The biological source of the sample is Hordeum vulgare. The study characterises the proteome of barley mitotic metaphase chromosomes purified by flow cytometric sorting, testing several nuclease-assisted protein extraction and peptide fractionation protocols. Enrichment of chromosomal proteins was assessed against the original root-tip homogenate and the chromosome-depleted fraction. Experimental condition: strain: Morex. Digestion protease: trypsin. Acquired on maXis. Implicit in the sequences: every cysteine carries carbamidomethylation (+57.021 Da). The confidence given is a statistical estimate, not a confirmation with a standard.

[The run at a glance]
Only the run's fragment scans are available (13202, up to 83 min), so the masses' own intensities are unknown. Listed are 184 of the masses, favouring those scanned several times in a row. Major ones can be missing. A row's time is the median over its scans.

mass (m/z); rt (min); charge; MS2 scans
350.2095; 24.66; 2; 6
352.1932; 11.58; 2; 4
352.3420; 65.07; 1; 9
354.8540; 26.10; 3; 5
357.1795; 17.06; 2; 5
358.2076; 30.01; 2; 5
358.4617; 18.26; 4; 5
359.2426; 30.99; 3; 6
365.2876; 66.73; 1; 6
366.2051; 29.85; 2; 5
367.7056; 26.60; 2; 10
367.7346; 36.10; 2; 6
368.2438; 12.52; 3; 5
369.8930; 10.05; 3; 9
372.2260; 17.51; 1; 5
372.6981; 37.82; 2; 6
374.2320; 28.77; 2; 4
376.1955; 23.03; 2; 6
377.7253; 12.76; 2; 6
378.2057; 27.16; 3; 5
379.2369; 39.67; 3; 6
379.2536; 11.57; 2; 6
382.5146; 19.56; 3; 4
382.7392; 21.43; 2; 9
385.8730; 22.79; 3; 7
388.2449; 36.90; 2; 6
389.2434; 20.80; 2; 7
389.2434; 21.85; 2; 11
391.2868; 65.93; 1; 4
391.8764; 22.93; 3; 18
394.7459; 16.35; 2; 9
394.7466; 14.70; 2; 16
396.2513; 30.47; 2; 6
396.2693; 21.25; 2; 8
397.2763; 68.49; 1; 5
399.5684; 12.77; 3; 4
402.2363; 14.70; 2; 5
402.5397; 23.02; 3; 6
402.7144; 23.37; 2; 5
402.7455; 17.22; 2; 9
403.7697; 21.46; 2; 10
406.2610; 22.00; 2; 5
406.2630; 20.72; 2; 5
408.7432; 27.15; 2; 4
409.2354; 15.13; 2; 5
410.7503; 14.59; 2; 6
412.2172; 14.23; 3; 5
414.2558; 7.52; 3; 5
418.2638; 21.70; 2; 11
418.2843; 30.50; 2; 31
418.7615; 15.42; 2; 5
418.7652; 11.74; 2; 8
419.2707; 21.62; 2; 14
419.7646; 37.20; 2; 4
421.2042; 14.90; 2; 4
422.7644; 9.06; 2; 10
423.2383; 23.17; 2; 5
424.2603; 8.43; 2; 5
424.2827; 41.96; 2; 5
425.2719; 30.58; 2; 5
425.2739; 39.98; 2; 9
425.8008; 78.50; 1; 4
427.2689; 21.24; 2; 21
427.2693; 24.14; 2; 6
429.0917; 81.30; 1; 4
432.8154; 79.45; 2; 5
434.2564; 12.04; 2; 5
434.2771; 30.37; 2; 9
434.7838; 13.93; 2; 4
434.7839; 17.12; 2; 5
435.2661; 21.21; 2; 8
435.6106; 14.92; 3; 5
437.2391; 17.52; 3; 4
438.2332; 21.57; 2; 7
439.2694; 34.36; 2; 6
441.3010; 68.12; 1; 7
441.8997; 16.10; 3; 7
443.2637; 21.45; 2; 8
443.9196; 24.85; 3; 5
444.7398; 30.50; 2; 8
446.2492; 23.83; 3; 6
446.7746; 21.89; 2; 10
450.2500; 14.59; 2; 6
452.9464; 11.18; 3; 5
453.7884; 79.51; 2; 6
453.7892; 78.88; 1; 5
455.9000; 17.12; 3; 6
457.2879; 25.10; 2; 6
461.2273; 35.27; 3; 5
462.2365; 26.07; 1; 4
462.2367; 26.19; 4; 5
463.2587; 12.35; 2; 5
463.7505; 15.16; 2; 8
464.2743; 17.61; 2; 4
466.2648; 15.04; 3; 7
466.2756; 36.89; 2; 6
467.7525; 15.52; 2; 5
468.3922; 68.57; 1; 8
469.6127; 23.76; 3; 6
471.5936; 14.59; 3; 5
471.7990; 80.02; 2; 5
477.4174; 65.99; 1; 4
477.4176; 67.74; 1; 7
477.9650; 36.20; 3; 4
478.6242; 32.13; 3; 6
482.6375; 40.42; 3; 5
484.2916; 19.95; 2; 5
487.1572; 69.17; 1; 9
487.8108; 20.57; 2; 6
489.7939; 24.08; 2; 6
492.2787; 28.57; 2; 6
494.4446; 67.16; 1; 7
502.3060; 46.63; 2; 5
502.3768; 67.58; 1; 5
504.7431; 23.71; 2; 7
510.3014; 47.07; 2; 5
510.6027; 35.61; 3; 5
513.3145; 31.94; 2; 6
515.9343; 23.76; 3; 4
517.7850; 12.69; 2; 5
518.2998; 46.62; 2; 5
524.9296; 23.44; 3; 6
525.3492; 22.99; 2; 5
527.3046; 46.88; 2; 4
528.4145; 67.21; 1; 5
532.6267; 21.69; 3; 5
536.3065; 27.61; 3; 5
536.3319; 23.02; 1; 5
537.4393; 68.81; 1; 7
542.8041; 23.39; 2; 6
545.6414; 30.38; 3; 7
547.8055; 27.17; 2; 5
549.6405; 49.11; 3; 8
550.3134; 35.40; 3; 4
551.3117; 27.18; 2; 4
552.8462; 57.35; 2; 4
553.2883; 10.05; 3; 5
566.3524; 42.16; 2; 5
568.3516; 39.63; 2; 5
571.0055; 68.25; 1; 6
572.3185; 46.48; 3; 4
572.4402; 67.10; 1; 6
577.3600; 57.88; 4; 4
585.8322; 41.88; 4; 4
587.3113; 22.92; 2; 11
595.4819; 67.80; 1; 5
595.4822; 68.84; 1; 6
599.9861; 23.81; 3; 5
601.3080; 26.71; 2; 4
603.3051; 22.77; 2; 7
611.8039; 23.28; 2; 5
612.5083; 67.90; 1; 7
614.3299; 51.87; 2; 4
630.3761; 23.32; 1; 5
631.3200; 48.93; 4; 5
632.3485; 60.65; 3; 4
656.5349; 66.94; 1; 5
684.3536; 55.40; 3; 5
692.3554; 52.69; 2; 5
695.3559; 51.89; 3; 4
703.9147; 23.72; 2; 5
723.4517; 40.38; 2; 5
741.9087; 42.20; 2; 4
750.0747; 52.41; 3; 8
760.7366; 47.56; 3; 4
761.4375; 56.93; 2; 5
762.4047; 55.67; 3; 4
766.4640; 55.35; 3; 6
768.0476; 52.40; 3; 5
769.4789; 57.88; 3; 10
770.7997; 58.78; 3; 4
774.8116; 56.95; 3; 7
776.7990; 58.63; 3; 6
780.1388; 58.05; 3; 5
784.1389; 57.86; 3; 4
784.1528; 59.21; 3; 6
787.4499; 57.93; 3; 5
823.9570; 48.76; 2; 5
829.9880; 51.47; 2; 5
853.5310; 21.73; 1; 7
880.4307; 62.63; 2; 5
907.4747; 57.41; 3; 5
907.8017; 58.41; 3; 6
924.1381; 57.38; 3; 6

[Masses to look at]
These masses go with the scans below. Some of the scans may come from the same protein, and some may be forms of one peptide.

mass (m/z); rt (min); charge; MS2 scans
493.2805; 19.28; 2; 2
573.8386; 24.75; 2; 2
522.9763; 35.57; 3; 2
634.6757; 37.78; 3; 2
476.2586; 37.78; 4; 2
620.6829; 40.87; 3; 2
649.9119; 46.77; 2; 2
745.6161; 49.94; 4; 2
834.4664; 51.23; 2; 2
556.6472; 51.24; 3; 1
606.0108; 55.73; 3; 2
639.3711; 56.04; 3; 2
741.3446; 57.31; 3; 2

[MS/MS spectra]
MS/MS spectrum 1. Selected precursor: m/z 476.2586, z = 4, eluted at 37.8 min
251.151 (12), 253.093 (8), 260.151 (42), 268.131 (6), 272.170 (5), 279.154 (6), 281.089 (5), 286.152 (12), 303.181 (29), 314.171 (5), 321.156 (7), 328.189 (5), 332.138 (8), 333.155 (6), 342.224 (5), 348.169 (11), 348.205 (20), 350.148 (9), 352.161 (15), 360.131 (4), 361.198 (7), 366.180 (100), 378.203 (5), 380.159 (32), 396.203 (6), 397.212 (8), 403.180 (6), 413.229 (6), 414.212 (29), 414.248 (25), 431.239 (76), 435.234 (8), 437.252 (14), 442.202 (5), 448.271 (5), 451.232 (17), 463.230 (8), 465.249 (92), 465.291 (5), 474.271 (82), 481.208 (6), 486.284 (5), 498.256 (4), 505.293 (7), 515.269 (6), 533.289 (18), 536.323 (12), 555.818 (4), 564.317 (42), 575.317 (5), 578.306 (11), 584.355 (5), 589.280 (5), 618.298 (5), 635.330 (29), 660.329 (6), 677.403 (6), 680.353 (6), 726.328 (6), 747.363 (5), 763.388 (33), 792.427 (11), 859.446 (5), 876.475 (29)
Peaks accounted for: y2 (303.181) | y3 (431.239) | y4 (578.306) | y5 (635.330) | y6 (763.388) | y7 (876.475) | b2 (251.151) | b3 (366.180) | b4 (465.249) | b5 (564.317) | b6 (677.403) | b7 (792.427) | y2-NH3 (286.152) | y3-H2O (413.229) | y3-NH3 (414.212) | y5-NH3 (618.298) | y7-NH3 (859.446) | b3-H2O (348.169) | a4 (437.252) | a5 (536.323) | int. HD (253.093) | int. DVV (314.171) | int. VLD (328.189) | int. QGF (333.155) | int. PHL (348.205) | int. DPH (350.148) | int. HDV (352.161) | int. HDVV (451.232) | int. LDPH (463.230) | int. PHLQG (533.289) | int. PHLQGF (680.353)
First choice: IHDVVLDPHLQGFQQR, 99%
From: Methionine S-methyltransferase (MMT1, Q9MBC2)

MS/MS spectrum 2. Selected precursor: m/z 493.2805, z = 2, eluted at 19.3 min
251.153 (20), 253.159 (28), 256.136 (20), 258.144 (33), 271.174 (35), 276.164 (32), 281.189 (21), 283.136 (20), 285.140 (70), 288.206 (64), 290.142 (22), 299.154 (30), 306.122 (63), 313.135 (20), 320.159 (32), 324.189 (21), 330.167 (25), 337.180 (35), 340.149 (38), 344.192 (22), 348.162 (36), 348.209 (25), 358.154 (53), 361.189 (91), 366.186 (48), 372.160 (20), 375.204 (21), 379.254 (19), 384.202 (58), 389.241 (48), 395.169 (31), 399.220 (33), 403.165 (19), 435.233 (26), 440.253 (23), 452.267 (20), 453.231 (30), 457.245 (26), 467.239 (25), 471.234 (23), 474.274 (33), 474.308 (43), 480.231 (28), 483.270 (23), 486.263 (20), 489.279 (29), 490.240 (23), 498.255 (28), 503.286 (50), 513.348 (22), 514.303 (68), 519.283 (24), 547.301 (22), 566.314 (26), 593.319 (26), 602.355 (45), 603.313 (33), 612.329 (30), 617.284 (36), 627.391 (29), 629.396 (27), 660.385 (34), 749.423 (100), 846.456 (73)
Peaks accounted for: y3 (389.241) | y4 (503.286) | y5 (602.355) | y6 (749.423) | b3 (384.202) | b4 (483.270) | y2-H2O (258.144) | y4-NH3 (486.263) | y7-NH3²⁺ (435.233) | int. FVN (361.189) | int. FVNL (474.274)
First choice: VHFVNLEK, 98%
From: FRIGIDA-like protein (LOC123450688, A0A8I7B466)

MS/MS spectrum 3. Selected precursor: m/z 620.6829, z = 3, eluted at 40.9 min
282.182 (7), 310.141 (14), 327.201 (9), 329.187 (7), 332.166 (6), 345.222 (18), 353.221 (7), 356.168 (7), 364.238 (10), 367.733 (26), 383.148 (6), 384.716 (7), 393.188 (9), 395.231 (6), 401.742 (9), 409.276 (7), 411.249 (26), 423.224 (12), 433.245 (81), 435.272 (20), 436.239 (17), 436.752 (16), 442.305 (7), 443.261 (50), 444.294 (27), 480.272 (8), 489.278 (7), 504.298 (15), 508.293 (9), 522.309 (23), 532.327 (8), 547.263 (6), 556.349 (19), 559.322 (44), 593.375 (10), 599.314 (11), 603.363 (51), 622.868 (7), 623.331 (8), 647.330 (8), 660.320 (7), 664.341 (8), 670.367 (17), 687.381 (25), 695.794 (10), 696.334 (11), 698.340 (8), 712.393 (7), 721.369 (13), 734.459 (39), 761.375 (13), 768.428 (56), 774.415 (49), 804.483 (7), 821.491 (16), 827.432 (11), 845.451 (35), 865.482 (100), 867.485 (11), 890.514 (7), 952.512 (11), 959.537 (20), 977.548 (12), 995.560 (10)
Peaks accounted for: y4 (443.261) | y5 (556.349) | y7 (768.428) | y7²⁺ (384.716) | y8 (865.482) | y8²⁺ (433.245) | y9 (952.512) | b3 (364.238) | b4 (435.272) | b5 (522.309) | b7 (734.459) | b7²⁺ (367.733) | b8 (821.491) | b8²⁺ (411.249) | b10 (995.560) | y3-NH3 (329.187) | b5-H2O (504.298) | b6-H2O (603.363) | b9-H2O (890.514) | b10-H2O (977.548) | b10-H2O²⁺ (489.278) | int. PPD (310.141) | int. PPDI (423.224)
First choice: HILASVISSSPPDIPQAK, 99%
From: COP9 signalosome complex subunit 4 (LOC123449430, A0A8I6XN54)

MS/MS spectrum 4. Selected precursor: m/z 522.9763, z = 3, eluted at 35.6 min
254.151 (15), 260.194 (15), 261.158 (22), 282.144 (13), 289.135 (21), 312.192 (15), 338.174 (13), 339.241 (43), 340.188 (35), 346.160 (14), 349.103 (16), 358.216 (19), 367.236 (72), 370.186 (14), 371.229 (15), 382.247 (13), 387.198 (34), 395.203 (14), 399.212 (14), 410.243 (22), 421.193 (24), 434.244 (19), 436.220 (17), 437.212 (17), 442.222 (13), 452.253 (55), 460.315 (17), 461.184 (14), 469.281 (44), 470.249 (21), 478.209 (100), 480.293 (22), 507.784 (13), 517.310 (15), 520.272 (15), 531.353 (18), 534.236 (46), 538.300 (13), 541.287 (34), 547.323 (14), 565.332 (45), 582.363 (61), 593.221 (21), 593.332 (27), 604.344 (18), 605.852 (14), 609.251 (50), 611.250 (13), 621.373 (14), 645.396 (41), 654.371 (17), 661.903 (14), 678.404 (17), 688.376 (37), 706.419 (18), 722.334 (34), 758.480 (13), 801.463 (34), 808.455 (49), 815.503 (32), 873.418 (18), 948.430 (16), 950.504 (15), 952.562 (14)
Peaks accounted for: y4 (460.315) | y5 (531.353) | y6 (645.396) | y7 (758.480) | y8 (815.503) | y9 (952.562) | y12²⁺ (661.903) | b3 (358.216) | b12²⁺ (654.371) | y7-NH3²⁺ (371.229)
First choice: MLIKEHGLNASLLK, 99%
From: Dihydrolipoamide acetyltransferase component of pyruvate dehydrogenase complex (LOC123407015, A0A8I6YFN2)

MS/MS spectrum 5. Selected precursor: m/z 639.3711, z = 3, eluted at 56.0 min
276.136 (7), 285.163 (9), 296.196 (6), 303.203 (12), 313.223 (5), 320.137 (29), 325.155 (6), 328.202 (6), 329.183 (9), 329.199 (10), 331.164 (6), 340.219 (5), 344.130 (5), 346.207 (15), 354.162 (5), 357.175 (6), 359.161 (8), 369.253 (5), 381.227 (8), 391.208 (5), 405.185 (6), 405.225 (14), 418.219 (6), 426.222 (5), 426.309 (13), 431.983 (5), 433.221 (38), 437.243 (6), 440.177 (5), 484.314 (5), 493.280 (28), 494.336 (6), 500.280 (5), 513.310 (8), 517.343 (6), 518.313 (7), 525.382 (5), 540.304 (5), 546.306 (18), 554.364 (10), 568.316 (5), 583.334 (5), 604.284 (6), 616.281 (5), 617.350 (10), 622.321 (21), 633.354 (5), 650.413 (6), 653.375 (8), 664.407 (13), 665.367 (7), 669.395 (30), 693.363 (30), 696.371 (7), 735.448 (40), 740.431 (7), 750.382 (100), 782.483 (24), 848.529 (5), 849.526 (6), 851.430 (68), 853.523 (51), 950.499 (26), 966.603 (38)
Peaks accounted for: y3 (346.207) | y4 (493.280) | y5 (622.321) | y6 (693.363) | y7 (750.382) | y8 (851.430) | y8²⁺ (426.222) | y9 (950.499) | b3 (313.223) | b4 (426.309) | b5 (554.364) | b6 (669.395) | b7 (782.483) | b8 (853.523) | b9 (966.603) | y3-NH3 (329.183) | b3-NH3 (296.196) | prec-H2O³⁺ (633.354) | int. FQ (276.136)
First choice: KALLQDIAIVTGAEFQAK, 99%
From: Predicted protein (LOC123395235, F2DEW5)

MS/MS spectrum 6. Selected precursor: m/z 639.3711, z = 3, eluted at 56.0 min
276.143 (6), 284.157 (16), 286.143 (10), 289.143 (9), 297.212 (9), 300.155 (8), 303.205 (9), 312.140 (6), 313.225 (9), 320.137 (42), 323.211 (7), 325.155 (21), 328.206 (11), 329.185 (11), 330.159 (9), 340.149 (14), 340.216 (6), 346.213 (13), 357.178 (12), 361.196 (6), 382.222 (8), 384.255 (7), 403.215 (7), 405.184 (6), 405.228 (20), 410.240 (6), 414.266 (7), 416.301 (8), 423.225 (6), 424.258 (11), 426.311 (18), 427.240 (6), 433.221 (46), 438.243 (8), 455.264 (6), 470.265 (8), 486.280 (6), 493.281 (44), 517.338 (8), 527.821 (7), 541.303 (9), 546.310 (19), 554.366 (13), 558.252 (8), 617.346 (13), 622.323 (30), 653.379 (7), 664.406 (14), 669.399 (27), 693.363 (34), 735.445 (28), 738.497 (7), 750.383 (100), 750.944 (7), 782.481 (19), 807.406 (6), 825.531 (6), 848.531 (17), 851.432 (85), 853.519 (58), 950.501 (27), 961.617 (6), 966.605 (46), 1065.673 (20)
Same precursor as scan 5 and at about the same time. The peaks in common include that scan's b9, y3, y4, y5, y6, y7, y8 and y9.
Peaks accounted for: y3 (346.213) | y4 (493.281) | y5 (622.323) | y6 (693.363) | y7 (750.383) | y8 (851.432) | y9 (950.501) | b3 (313.225) | b4 (426.311) | b5 (554.366) | b6 (669.399) | b7 (782.481) | b8 (853.519) | b9 (966.605) | b10 (1065.673) | y3-NH3 (329.185) | a8 (825.531) | int. DIA (300.155) | int. LQD (357.178) | int. LLQD (470.265)
First choice: KALLQDIAIVTGAEFQAK, 99%
From: Predicted protein (LOC123395235, F2DEW5)

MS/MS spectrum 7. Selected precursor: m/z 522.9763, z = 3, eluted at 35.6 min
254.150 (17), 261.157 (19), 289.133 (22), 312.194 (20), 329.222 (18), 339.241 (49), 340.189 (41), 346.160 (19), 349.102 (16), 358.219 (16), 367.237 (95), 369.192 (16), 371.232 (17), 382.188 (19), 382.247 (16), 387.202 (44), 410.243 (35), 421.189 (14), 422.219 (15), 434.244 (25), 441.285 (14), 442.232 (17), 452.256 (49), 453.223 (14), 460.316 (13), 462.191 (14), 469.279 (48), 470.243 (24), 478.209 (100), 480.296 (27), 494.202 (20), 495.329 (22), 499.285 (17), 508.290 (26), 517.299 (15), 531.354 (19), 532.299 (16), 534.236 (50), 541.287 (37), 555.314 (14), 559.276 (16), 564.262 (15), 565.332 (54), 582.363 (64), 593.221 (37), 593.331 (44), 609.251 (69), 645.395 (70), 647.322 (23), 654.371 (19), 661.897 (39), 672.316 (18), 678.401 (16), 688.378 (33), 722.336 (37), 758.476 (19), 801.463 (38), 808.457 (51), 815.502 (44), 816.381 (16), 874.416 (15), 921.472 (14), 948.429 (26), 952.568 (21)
The same precursor as scan 4 and at about the same time. Shared peaks include scan 4's b12²⁺, y4, y5, y6, y7, y8, y9 and y12²⁺.
Peaks accounted for: y4 (460.316) | y5 (531.354) | y6 (645.395) | y7 (758.476) | y8 (815.502) | y9 (952.568) | y12²⁺ (661.897) | b3 (358.219) | b12²⁺ (654.371) | y7-NH3²⁺ (371.232) | y10-H2O²⁺ (532.299) | prec-NH3³⁺ (517.299)
First choice: MLIKEHGLNASLLK, 99%
From: Dihydrolipoamide acetyltransferase component of pyruvate dehydrogenase complex (LOC123407015, A0A8I6YFN2)

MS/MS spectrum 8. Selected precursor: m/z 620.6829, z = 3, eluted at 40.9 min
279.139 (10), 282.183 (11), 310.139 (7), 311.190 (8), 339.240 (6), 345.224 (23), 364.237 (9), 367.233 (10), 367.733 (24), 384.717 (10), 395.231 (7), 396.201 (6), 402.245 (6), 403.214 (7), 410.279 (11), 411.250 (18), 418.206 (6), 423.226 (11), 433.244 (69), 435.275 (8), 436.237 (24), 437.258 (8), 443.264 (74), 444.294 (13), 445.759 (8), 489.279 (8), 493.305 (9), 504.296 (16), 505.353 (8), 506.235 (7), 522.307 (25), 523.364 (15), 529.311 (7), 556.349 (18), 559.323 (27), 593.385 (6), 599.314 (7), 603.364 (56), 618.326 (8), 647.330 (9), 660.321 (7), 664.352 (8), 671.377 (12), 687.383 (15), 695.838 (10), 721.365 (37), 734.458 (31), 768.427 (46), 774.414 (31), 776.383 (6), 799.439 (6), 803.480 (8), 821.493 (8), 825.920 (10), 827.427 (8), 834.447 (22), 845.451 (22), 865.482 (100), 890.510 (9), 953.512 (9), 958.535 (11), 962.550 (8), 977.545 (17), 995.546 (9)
The same precursor as scan 3 and at about the same time. The peaks in common include that scan's b8²⁺, b10, y4, y5, y7, y7²⁺, y8 and y8²⁺.
Peaks accounted for: y4 (443.264) | y5 (556.349) | y6 (671.377) | y7 (768.427) | y7²⁺ (384.717) | y8 (865.482) | y8²⁺ (433.244) | b3 (364.237) | b4 (435.275) | b5 (522.307) | b6²⁺ (311.190) | b7 (734.458) | b7²⁺ (367.733) | b8 (821.493) | b8²⁺ (411.250) | b10 (995.546) | b5-H2O (504.296) | b6-H2O (603.364) | b8-H2O (803.480) | b8-H2O²⁺ (402.245) | b9-H2O (890.510) | b9-H2O²⁺ (445.759) | b10-H2O (977.545) | b10-H2O²⁺ (489.279) | int. PPD (310.139) | int. PPDI (423.226)
First choice: HILASVISSSPPDIPQAK, 99%
From: COP9 signalosome complex subunit 4 (LOC123449430, A0A8I6XN54)

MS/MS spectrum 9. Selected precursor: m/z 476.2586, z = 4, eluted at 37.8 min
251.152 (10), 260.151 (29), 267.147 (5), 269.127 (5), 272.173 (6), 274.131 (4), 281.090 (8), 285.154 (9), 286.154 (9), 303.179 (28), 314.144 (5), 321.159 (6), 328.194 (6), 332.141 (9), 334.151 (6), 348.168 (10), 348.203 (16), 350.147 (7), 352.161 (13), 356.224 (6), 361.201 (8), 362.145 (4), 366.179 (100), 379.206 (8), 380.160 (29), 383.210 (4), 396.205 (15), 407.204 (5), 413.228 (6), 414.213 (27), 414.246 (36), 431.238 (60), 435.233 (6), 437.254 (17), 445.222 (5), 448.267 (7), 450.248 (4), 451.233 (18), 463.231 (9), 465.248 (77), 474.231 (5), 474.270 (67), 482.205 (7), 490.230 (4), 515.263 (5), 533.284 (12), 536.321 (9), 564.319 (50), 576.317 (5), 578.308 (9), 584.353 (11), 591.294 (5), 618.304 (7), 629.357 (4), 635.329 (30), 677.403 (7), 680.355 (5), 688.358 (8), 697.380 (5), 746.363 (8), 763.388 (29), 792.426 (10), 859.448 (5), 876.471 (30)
Same precursor as scan 1 and at about the same time. The peaks in common include scan 1's b6, b7, y2, y3, y4, y5, y6 and y7.
Peaks accounted for: y2 (303.179) | y3 (431.238) | y4 (578.308) | y5 (635.329) | y6 (763.388) | y7 (876.471) | b2 (251.152) | b3 (366.179) | b4 (465.248) | b5 (564.319) | b6 (677.403) | b7 (792.426) | y2-NH3 (286.154) | y3-H2O (413.228) | y3-NH3 (414.213) | y5-NH3 (618.304) | y6-NH3 (746.363) | y7-NH3 (859.448) | b3-H2O (348.168) | a4 (437.254) | a5 (536.321) | int. PHL (348.203) | int. DPH (350.147) | int. HDV (352.161) | int. HDVV (451.233) | int. LDPH (463.231) | int. PHLQG (533.284) | int. PHLQGF (680.355)
First choice: IHDVVLDPHLQGFQQR, 99%
From: Methionine S-methyltransferase (MMT1, Q9MBC2)

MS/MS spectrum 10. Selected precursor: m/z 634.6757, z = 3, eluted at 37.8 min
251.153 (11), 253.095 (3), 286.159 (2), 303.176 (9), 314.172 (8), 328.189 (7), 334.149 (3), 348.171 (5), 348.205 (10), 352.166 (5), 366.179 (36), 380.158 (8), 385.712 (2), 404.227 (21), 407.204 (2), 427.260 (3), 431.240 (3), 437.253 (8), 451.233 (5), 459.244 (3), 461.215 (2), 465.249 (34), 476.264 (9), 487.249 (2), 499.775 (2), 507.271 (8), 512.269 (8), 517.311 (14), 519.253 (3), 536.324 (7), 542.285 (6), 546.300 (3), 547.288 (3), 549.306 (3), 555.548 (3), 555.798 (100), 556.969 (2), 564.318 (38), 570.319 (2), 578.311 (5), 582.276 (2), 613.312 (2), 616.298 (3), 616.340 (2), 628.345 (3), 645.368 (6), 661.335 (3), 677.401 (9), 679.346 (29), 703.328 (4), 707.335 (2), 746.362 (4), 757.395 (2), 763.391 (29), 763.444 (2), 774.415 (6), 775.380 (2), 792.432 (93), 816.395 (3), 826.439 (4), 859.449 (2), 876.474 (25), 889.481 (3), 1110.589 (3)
Same neutral mass as scan 1, at another charge and at about the same time. The peaks in common include scan 1's b5, b6, b7, y2, y3, y4, y6 and y7.
Peaks accounted for: y2 (303.176) | y3 (431.240) | y4 (578.311) | y6 (763.391) | y7 (876.474) | y8²⁺ (507.271) | y9 (1110.589) | y9²⁺ (555.798) | y10²⁺ (613.312) | y14²⁺ (826.439) | b2 (251.153) | b3 (366.179) | b4 (465.249) | b5 (564.318) | b6 (677.401) | b7 (792.432) | b8 (889.481) | b10²⁺ (570.319) | y6-NH3 (746.362) | y7-NH3 (859.449) | y9-NH3²⁺ (547.288) | y11-NH3²⁺ (661.335) | b3-H2O (348.171) | b7-H2O (774.415) | a4 (437.253) | a5 (536.324) | int. HD (253.095) | int. DVV (314.172) | int. VLD (328.189) | int. PHL (348.205) | int. HDV (352.166) | int. DVVL (427.260) | int. HDVV (451.233) | int. QGFQ (461.215) | int. PHLQ (476.264)
First choice: IHDVVLDPHLQGFQQR, 99%
From: Methionine S-methyltransferase (MMT1, Q9MBC2)

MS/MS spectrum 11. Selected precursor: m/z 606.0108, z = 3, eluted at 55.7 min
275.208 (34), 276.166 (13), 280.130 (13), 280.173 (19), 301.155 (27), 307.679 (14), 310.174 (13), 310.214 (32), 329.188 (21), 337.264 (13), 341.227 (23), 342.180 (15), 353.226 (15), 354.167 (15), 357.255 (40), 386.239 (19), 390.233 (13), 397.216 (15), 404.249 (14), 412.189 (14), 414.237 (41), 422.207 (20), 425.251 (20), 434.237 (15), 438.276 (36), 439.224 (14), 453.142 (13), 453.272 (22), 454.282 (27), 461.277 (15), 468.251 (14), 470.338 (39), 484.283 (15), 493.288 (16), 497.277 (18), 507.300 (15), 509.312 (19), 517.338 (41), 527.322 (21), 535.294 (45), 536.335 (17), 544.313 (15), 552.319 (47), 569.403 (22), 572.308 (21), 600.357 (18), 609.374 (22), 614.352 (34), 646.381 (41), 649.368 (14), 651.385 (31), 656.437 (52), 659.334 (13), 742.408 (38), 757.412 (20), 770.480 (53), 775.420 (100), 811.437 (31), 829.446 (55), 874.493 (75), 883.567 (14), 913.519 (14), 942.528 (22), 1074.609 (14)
Peaks accounted for: y2 (275.208) | y3 (404.249) | y4 (517.338) | y5 (646.381) | y6 (775.420) | y7 (874.493) | y9 (1074.609) | b4 (414.237) | b6 (614.352) | b6²⁺ (307.679) | b7 (742.408) | b8 (829.446) | b9 (942.528) | y3-H2O (386.239) | y6-H2O (757.412) | b4-NH3 (397.216) | b5-H2O (497.277) | b8-H2O (811.437)
First choice: GIDKTVQSLVEELEKK, 99%
From: Predicted protein (LOC123395235, F2DEW5)

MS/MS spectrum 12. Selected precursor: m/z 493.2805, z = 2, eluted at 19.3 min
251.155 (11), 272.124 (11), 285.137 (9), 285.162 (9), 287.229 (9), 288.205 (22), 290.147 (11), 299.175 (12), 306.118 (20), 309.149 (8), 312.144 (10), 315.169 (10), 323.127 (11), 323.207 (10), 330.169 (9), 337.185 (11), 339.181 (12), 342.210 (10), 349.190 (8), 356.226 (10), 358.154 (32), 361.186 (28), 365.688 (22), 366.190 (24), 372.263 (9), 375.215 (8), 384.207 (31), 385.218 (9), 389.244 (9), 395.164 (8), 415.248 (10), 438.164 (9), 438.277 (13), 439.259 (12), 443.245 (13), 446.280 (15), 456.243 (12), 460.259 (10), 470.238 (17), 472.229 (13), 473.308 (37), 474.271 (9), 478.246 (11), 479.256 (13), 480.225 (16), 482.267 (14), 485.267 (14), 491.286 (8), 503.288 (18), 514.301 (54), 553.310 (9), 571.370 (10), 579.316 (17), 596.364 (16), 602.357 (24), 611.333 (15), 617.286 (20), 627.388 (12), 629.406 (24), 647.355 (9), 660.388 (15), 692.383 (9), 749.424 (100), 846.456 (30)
The same precursor as scan 2 and at about the same time. Shared peaks include scan 2's b3, y3, y4, y5 and y6.
Peaks accounted for: y3 (389.244) | y4 (503.288) | y5 (602.357) | y6 (749.424) | y6²⁺ (375.215) | b3 (384.207)
First choice: VHFVNLEK, 95%
From: FRIGIDA-like protein (LOC123450688, A0A8I7B466)

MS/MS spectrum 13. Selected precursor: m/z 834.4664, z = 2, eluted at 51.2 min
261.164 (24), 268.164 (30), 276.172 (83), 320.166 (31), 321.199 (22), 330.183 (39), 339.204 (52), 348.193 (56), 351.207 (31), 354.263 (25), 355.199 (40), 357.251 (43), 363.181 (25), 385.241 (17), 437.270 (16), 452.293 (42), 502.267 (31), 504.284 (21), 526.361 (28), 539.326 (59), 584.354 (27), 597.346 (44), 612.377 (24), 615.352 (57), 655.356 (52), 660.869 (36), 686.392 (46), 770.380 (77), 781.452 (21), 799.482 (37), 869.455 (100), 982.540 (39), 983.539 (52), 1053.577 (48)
Peaks accounted for: y2 (276.172) | y5 (655.356) | y6 (770.380) | y7 (869.455) | y8 (982.540) | y9 (1053.577) | y12²⁺ (660.869) | b2 (261.164) | b3 (348.193) | b5 (502.267) | b6 (615.352) | b7 (686.392) | b8 (799.482) | b3-H2O (330.183) | b6-H2O (597.346) | b8-H2O (781.452) | int. PGLA (339.204) | int. SPGL (355.199) | int. PGLAI (452.293)
First choice: LFSPGLAIVDEHLTR, 99%
From: Methionine S-methyltransferase (MMT1, Q9MBC2)

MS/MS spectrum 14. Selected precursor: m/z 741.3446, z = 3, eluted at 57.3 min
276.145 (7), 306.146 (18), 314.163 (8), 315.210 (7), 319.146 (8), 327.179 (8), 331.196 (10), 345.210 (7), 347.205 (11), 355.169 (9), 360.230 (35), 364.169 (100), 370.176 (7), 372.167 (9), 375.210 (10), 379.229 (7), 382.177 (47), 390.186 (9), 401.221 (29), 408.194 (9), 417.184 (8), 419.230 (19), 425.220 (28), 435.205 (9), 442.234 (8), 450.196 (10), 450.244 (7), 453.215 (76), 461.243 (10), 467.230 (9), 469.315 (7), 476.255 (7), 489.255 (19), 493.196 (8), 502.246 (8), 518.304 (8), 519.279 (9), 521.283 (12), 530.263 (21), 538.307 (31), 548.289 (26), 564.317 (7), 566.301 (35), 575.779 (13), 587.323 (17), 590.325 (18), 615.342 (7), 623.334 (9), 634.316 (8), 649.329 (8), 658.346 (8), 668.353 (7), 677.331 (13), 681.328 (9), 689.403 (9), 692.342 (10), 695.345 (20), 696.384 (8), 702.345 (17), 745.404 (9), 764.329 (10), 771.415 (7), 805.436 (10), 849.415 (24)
Peaks accounted for: y4 (519.279) | y6²⁺ (390.186) | y13²⁺ (764.329) | b3 (382.177) | b4 (453.215) | b5 (566.301) | b6 (695.345) | y4-NH3 (502.246) | y7-NH3²⁺ (417.184) | b3-H2O (364.169) | b4-H2O (435.205) | b5-H2O (548.289) | b6-H2O (677.331) | a4 (425.220) | a5 (538.307) | int. SFA (306.146) | int. SFAL (419.230) | int. FALE (461.243)
First choice: FSFALESGDFDRAMECIAR, 90%
From: Methionine S-methyltransferase (MMT1, Q9MBC2)

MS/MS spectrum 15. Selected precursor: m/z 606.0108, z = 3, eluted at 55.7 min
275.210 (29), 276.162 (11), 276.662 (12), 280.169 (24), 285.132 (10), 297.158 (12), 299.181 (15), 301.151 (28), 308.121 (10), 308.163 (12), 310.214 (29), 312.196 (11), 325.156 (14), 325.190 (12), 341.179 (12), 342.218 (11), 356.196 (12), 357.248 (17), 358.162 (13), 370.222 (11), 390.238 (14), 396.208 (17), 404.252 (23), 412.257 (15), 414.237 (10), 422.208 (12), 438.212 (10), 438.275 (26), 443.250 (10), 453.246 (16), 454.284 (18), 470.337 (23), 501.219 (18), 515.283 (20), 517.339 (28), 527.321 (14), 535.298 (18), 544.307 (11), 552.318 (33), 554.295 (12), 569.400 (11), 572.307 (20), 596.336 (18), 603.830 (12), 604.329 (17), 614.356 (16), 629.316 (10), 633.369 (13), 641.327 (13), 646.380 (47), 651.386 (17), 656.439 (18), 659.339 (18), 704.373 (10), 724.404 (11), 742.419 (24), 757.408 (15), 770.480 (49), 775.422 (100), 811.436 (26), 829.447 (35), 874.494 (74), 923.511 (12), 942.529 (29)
Same precursor as scan 11 and at about the same time. Shared peaks include that scan's b8, b9, y2, y3, y4, y5, y6 and y7.
Peaks accounted for: y2 (275.210) | y3 (404.252) | y4 (517.339) | y5 (646.380) | y6 (775.422) | y7 (874.494) | b4 (414.237) | b5 (515.283) | b6 (614.356) | b7 (742.419) | b8 (829.447) | b9 (942.529) | y6-H2O (757.408) | b6-H2O (596.336) | b7-H2O (724.404) | b8-H2O (811.436) | int. VEE (358.162) | int. EELE (501.219)
First choice: GIDKTVQSLVEELEKK, 99%
From: Predicted protein (LOC123395235, F2DEW5)

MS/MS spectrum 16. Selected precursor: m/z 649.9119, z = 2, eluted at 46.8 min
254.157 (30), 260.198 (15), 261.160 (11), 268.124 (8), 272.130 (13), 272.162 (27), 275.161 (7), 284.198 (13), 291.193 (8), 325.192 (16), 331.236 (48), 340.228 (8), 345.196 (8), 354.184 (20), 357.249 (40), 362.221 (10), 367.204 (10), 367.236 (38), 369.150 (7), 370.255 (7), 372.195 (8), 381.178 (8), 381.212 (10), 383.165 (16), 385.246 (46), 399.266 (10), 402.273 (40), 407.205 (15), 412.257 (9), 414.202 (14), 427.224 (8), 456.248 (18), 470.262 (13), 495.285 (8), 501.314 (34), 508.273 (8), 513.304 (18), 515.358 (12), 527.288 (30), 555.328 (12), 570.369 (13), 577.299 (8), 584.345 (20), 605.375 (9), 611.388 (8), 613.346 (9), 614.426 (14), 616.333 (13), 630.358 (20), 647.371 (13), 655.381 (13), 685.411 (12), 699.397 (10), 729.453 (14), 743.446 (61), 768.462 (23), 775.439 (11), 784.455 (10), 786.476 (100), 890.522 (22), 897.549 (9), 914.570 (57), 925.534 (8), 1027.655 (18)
Peaks accounted for: y2 (260.198) | y3 (331.236) | y4 (402.273) | y5 (515.358) | y6 (614.426) | y7 (729.453) | y8 (786.476) | y9 (914.570) | y10 (1027.655) | b3 (272.162) | b4 (385.246) | b6 (570.369) | b8 (784.455) | b9 (897.549) | y8-H2O (768.462) | b4-H2O (367.236) | a4 (357.249) | int. VLA (284.198)
First choice: GTLLKGDVLAALK, 99%
From: Dihydrolipoamide acetyltransferase component of pyruvate dehydrogenase complex (LOC123407015, A0A8I6YFN2)

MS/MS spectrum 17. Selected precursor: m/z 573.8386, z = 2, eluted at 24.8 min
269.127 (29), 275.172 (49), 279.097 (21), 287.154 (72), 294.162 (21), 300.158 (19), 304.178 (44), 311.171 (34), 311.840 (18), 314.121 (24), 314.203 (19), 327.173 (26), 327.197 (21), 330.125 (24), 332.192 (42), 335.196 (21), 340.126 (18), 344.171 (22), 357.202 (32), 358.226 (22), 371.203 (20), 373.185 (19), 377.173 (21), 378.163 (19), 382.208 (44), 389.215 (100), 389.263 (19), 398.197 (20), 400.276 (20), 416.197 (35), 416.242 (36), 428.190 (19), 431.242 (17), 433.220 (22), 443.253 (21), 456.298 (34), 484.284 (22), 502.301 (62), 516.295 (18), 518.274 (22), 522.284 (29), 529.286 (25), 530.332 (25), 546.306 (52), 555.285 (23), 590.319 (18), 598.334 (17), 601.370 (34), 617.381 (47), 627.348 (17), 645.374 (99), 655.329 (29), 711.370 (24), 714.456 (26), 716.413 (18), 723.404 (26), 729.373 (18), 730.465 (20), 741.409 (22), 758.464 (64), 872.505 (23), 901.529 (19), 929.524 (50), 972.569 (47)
Peaks accounted for: y3 (275.172) | y4 (332.192) | y5 (389.215) | y6 (502.301) | y7 (601.370) | y8 (714.456) | b2 (304.178) | b3 (433.220) | b4 (546.306) | b5 (645.374) | b6 (758.464) | b8 (872.505) | b9 (929.524) | b2-NH3 (287.154) | b3-NH3 (416.197) | b4-NH3 (529.286) | a5 (617.381) | a6 (730.465) | a9 (901.529)
First choice: FRELVLGGGAK, 99%
From: Methionine S-methyltransferase (MMT1, Q9MBC2)

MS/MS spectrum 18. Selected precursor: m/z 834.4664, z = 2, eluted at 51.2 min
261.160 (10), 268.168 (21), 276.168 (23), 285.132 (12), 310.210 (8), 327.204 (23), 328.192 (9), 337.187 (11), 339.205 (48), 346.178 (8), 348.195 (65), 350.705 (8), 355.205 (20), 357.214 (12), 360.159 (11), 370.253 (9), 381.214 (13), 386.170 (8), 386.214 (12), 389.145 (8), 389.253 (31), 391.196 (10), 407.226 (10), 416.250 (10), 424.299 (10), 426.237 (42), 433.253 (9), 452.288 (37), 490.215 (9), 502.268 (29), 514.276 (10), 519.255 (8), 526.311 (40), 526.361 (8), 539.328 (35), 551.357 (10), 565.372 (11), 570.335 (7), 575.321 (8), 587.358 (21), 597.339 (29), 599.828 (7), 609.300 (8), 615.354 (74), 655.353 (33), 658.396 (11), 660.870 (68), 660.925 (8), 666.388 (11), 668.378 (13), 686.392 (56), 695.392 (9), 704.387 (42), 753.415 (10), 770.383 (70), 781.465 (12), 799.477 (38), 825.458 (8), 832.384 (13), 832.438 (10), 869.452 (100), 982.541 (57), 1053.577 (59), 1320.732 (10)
The same precursor as scan 13 and at about the same time. Recurring here: scan 13's b8, y2, y5, y6, y7, y8, y9 and y12²⁺.
Peaks accounted for: y2 (276.168) | y3 (389.253) | y4 (526.311) | y5 (655.353) | y6 (770.383) | y7 (869.452) | y8 (982.541) | y9 (1053.577) | y12 (1320.732) | y12²⁺ (660.870) | y13²⁺ (704.387) | b2 (261.160) | b3 (348.195) | b5 (502.268) | b6 (615.354) | b7 (686.392) | b8 (799.477) | y10-NH3²⁺ (575.321) | b6-H2O (597.339) | b7-H2O (668.378) | b8-H2O (781.465) | a6 (587.358) | a7 (658.396) | prec-H2O²⁺ (825.458) | int. PGL (268.168) | int. PGLA (339.205) | int. PGLAI (452.288) | int. PGLAIV (551.357)
First choice: LFSPGLAIVDEHLTR, 99%
From: Methionine S-methyltransferase (MMT1, Q9MBC2)

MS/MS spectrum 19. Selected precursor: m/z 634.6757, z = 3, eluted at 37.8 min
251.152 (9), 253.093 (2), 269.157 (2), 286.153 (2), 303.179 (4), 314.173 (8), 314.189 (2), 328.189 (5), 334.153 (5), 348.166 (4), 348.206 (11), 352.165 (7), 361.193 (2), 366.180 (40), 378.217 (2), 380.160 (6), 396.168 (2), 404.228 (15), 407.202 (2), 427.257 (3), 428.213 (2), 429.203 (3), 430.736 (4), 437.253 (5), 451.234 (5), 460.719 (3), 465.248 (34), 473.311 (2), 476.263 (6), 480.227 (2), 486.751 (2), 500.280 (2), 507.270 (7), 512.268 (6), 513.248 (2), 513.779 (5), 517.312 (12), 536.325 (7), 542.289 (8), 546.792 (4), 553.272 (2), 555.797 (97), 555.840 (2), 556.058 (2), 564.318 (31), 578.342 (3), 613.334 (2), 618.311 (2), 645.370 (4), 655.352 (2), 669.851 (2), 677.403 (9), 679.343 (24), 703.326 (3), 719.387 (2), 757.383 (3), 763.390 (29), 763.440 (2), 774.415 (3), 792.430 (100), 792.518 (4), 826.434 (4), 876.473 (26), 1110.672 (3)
Same precursor as scan 10 and at about the same time. Shared peaks include that scan's b6, b7, y2, y6, y7, y8²⁺, y9²⁺ and y14²⁺.
Peaks accounted for: y2 (303.179) | y6 (763.390) | y7 (876.473) | y8²⁺ (507.270) | y9²⁺ (555.797) | y11²⁺ (669.851) | y12²⁺ (719.387) | y14²⁺ (826.434) | b2 (251.152) | b3 (366.180) | b4 (465.248) | b5 (564.318) | b6 (677.403) | b7 (792.430) | b9²⁺ (513.779) | y2-NH3 (286.153) | b3-H2O (348.166) | b7-H2O (774.415) | a4 (437.253) | a5 (536.325) | int. HD (253.093) | int. DVV (314.173) | int. VLD (328.189) | int. PHL (348.206) | int. HDV (352.165) | int. DVVL (427.257) | int. HDVV (451.234) | int. PHLQ (476.263)
First choice: IHDVVLDPHLQGFQQR, 99%
From: Methionine S-methyltransferase (MMT1, Q9MBC2)

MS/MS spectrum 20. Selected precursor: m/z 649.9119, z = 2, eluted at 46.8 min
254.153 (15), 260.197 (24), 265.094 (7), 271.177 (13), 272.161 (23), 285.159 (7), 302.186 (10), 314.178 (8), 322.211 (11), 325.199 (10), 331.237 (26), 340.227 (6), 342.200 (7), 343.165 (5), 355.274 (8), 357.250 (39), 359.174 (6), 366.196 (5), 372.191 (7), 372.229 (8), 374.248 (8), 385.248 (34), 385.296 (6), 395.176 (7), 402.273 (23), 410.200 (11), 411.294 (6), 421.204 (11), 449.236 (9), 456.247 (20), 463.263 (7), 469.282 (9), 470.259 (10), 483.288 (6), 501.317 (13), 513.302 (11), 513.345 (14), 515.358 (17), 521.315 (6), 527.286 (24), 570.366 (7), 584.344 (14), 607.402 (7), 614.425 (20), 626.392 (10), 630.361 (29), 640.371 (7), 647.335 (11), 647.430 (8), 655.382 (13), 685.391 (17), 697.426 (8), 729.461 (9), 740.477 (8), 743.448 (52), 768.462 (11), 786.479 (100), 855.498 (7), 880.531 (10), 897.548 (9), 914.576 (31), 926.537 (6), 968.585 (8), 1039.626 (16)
Same precursor as scan 16 and at about the same time. The peaks in common include that scan's y2, y3, y4, y5, y6, y7, y8 and y9.
Peaks accounted for: y2 (260.197) | y3 (331.237) | y4 (402.273) | y5 (515.358) | y6 (614.425) | y7 (729.461) | y8 (786.479) | y9 (914.576) | b3 (272.161) | b4 (385.248) | b5 (513.345) | b6 (570.366) | b7 (685.391) | b9 (897.548) | b10 (968.585) | b11 (1039.626) | y8-H2O (768.462) | b3-H2O (254.153) | b9-NH3 (880.531) | a4 (357.250) | int. LLK (355.274)
First choice: GTLLKGDVLAALK, 99%
From: Dihydrolipoamide acetyltransferase component of pyruvate dehydrogenase complex (LOC123407015, A0A8I6YFN2)

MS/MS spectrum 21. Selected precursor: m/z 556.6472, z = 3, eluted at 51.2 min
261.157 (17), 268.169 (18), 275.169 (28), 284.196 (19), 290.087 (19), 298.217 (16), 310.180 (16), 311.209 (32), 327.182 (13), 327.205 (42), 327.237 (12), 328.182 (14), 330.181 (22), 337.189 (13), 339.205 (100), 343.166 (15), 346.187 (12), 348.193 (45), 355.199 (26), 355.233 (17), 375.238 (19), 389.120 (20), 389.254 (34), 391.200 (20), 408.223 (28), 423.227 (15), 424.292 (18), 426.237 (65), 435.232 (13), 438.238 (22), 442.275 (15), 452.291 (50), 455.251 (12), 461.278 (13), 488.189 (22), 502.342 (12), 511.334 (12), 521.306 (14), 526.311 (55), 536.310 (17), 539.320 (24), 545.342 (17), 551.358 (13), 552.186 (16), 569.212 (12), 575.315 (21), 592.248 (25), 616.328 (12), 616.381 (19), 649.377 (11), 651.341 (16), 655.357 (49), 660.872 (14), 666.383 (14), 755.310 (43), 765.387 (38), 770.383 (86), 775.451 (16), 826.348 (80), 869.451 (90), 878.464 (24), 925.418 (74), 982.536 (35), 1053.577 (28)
The same neutral mass as scan 13, at another charge and at about the same time. Recurring here: scan 13's b2, b3, y5, y6, y7, y8, y9 and y12²⁺.
Peaks accounted for: y3 (389.254) | y4 (526.311) | y5 (655.357) | y5²⁺ (328.182) | y6 (770.383) | y7 (869.451) | y7²⁺ (435.232) | y8 (982.536) | y9 (1053.577) | y12²⁺ (660.872) | b2 (261.157) | b3 (348.193) | y10-NH3²⁺ (575.315) | b3-H2O (330.181) | int. PGL (268.169) | int. AIV (284.196) | int. LAI (298.217) | int. PGLA (339.205) | int. SPGL (355.199) | int. GLAI (355.233) | int. PGLAI (452.291) | int. PGLAIV (551.358)
First choice: LFSPGLAIVDEHLTR, 99%
From: Methionine S-methyltransferase (MMT1, Q9MBC2)

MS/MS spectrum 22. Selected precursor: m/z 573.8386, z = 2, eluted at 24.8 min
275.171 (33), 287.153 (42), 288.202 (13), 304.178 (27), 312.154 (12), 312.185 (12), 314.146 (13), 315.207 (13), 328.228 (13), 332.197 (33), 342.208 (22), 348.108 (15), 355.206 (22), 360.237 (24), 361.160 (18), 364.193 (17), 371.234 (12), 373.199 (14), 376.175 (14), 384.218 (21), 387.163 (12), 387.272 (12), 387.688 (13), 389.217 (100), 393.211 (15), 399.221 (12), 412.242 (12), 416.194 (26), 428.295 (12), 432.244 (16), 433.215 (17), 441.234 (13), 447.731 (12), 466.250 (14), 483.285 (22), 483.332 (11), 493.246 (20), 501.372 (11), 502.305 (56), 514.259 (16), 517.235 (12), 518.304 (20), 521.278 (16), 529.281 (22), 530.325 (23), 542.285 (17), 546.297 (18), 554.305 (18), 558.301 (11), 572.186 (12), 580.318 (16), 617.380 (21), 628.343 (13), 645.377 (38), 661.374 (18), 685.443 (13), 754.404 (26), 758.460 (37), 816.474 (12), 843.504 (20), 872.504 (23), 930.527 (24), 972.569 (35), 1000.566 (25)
The same precursor as scan 17 and at about the same time. Recurring here: scan 17's b4, b5, b6, b8, y3, y4, y5 and y6.
Peaks accounted for: y3 (275.171) | y4 (332.197) | y5 (389.217) | y6 (502.305) | y9 (843.504) | b2 (304.178) | b3 (433.215) | b4 (546.297) | b5 (645.377) | b6 (758.460) | b8 (872.504) | b10 (1000.566) | b2-NH3 (287.153) | b3-NH3 (416.194) | b4-NH3 (529.281) | b5-NH3 (628.343) | a5 (617.380) | a10 (972.569) | int. ELV (342.208)
First choice: FRELVLGGGAK, 99%
From: Methionine S-methyltransferase (MMT1, Q9MBC2)

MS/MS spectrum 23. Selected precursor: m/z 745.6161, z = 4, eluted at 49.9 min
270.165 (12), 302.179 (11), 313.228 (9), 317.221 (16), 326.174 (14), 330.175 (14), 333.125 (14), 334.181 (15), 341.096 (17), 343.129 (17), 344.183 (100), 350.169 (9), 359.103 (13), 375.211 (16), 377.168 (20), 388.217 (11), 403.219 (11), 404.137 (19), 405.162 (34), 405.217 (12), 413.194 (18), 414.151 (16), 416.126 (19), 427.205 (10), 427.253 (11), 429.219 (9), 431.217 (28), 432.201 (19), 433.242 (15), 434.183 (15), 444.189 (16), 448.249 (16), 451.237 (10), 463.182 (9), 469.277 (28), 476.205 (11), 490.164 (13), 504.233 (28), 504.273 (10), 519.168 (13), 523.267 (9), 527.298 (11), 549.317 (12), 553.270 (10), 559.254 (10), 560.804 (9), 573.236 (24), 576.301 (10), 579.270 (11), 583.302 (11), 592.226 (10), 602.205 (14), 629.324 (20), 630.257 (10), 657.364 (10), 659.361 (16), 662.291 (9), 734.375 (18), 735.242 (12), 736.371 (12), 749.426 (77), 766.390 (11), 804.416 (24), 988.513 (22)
Peaks accounted for: y3 (317.221) | y7 (749.426) | y7²⁺ (375.211) | b3 (344.183) | b4 (431.217) | b3-H2O (326.174) | b5-H2O (573.236) | b6-H2O (630.257) | a4 (403.219) | int. LAK (313.228) | int. YIG (334.181) | int. AYIG (405.217) | int. CGWD (519.168)
First choice: TLESCGWDAVGCHGGISMLAKPTAYIGK, 60%
From: a variant or close relative of Methionine S-methyltransferase (MMT1, Q9MBC2), if the peptide is right

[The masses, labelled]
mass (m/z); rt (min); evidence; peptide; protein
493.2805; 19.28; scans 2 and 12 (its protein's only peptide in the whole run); VHFVNLEK; FRIGIDA-like protein (A0A8I7B466) (rests on one peptide)
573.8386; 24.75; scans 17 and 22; FRELVLGGGAK; MMT1
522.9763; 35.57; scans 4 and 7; MLIKEHGLNASLLK; Dihydrolipoamide acetyltransferase component of pyruvate dehydrogenase complex (A0A8I6YFN2)
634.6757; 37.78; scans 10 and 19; IHDVVLDPHLQGFQQR; MMT1
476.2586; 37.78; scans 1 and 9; IHDVVLDPHLQGFQQR; MMT1
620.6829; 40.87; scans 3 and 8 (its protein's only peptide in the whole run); HILASVISSSPPDIPQAK; COP9 signalosome complex subunit 4 (A0A8I6XN54) (rests on one peptide)
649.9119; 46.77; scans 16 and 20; GTLLKGDVLAALK; Dihydrolipoamide acetyltransferase component of pyruvate dehydrogenase complex (A0A8I6YFN2)
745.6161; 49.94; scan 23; TLESCGWDAVGCHGGISMLAKPTAYIGK (uncertain); a variant or close relative of MMT1, if the peptide is right
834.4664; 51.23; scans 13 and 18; LFSPGLAIVDEHLTR; MMT1
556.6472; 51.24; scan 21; LFSPGLAIVDEHLTR; MMT1
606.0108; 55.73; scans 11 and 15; GIDKTVQSLVEELEKK; Predicted protein (F2DEW5)
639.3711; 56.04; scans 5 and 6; KALLQDIAIVTGAEFQAK; Predicted protein (F2DEW5)
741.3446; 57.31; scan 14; FSFALESGDFDRAMECIAR; MMT1

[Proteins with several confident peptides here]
- Scans 1, 9, 10, 13, 14, 17, 18, 19, 21 and 22: 4 peptides of Methionine S-methyltransferase (MMT1, Q9MBC2). These scans cover residues 72-87, 471-485 and 1054-1083 of its 1088 residues. Scan 23 may belong here too.
- Scans 4, 7, 16 and 20: 2 peptides of Dihydrolipoamide acetyltransferase component of pyruvate dehydrogenase complex (LOC123407015, A0A8I6YFN2). These scans cover residues 224-237 and 243-255 of its 524 residues.
- Scans 5, 6, 11 and 15: 2 peptides of Predicted protein (LOC123395235, F2DEW5). These scans cover residues 164-179 and 331-348 of its 587 residues.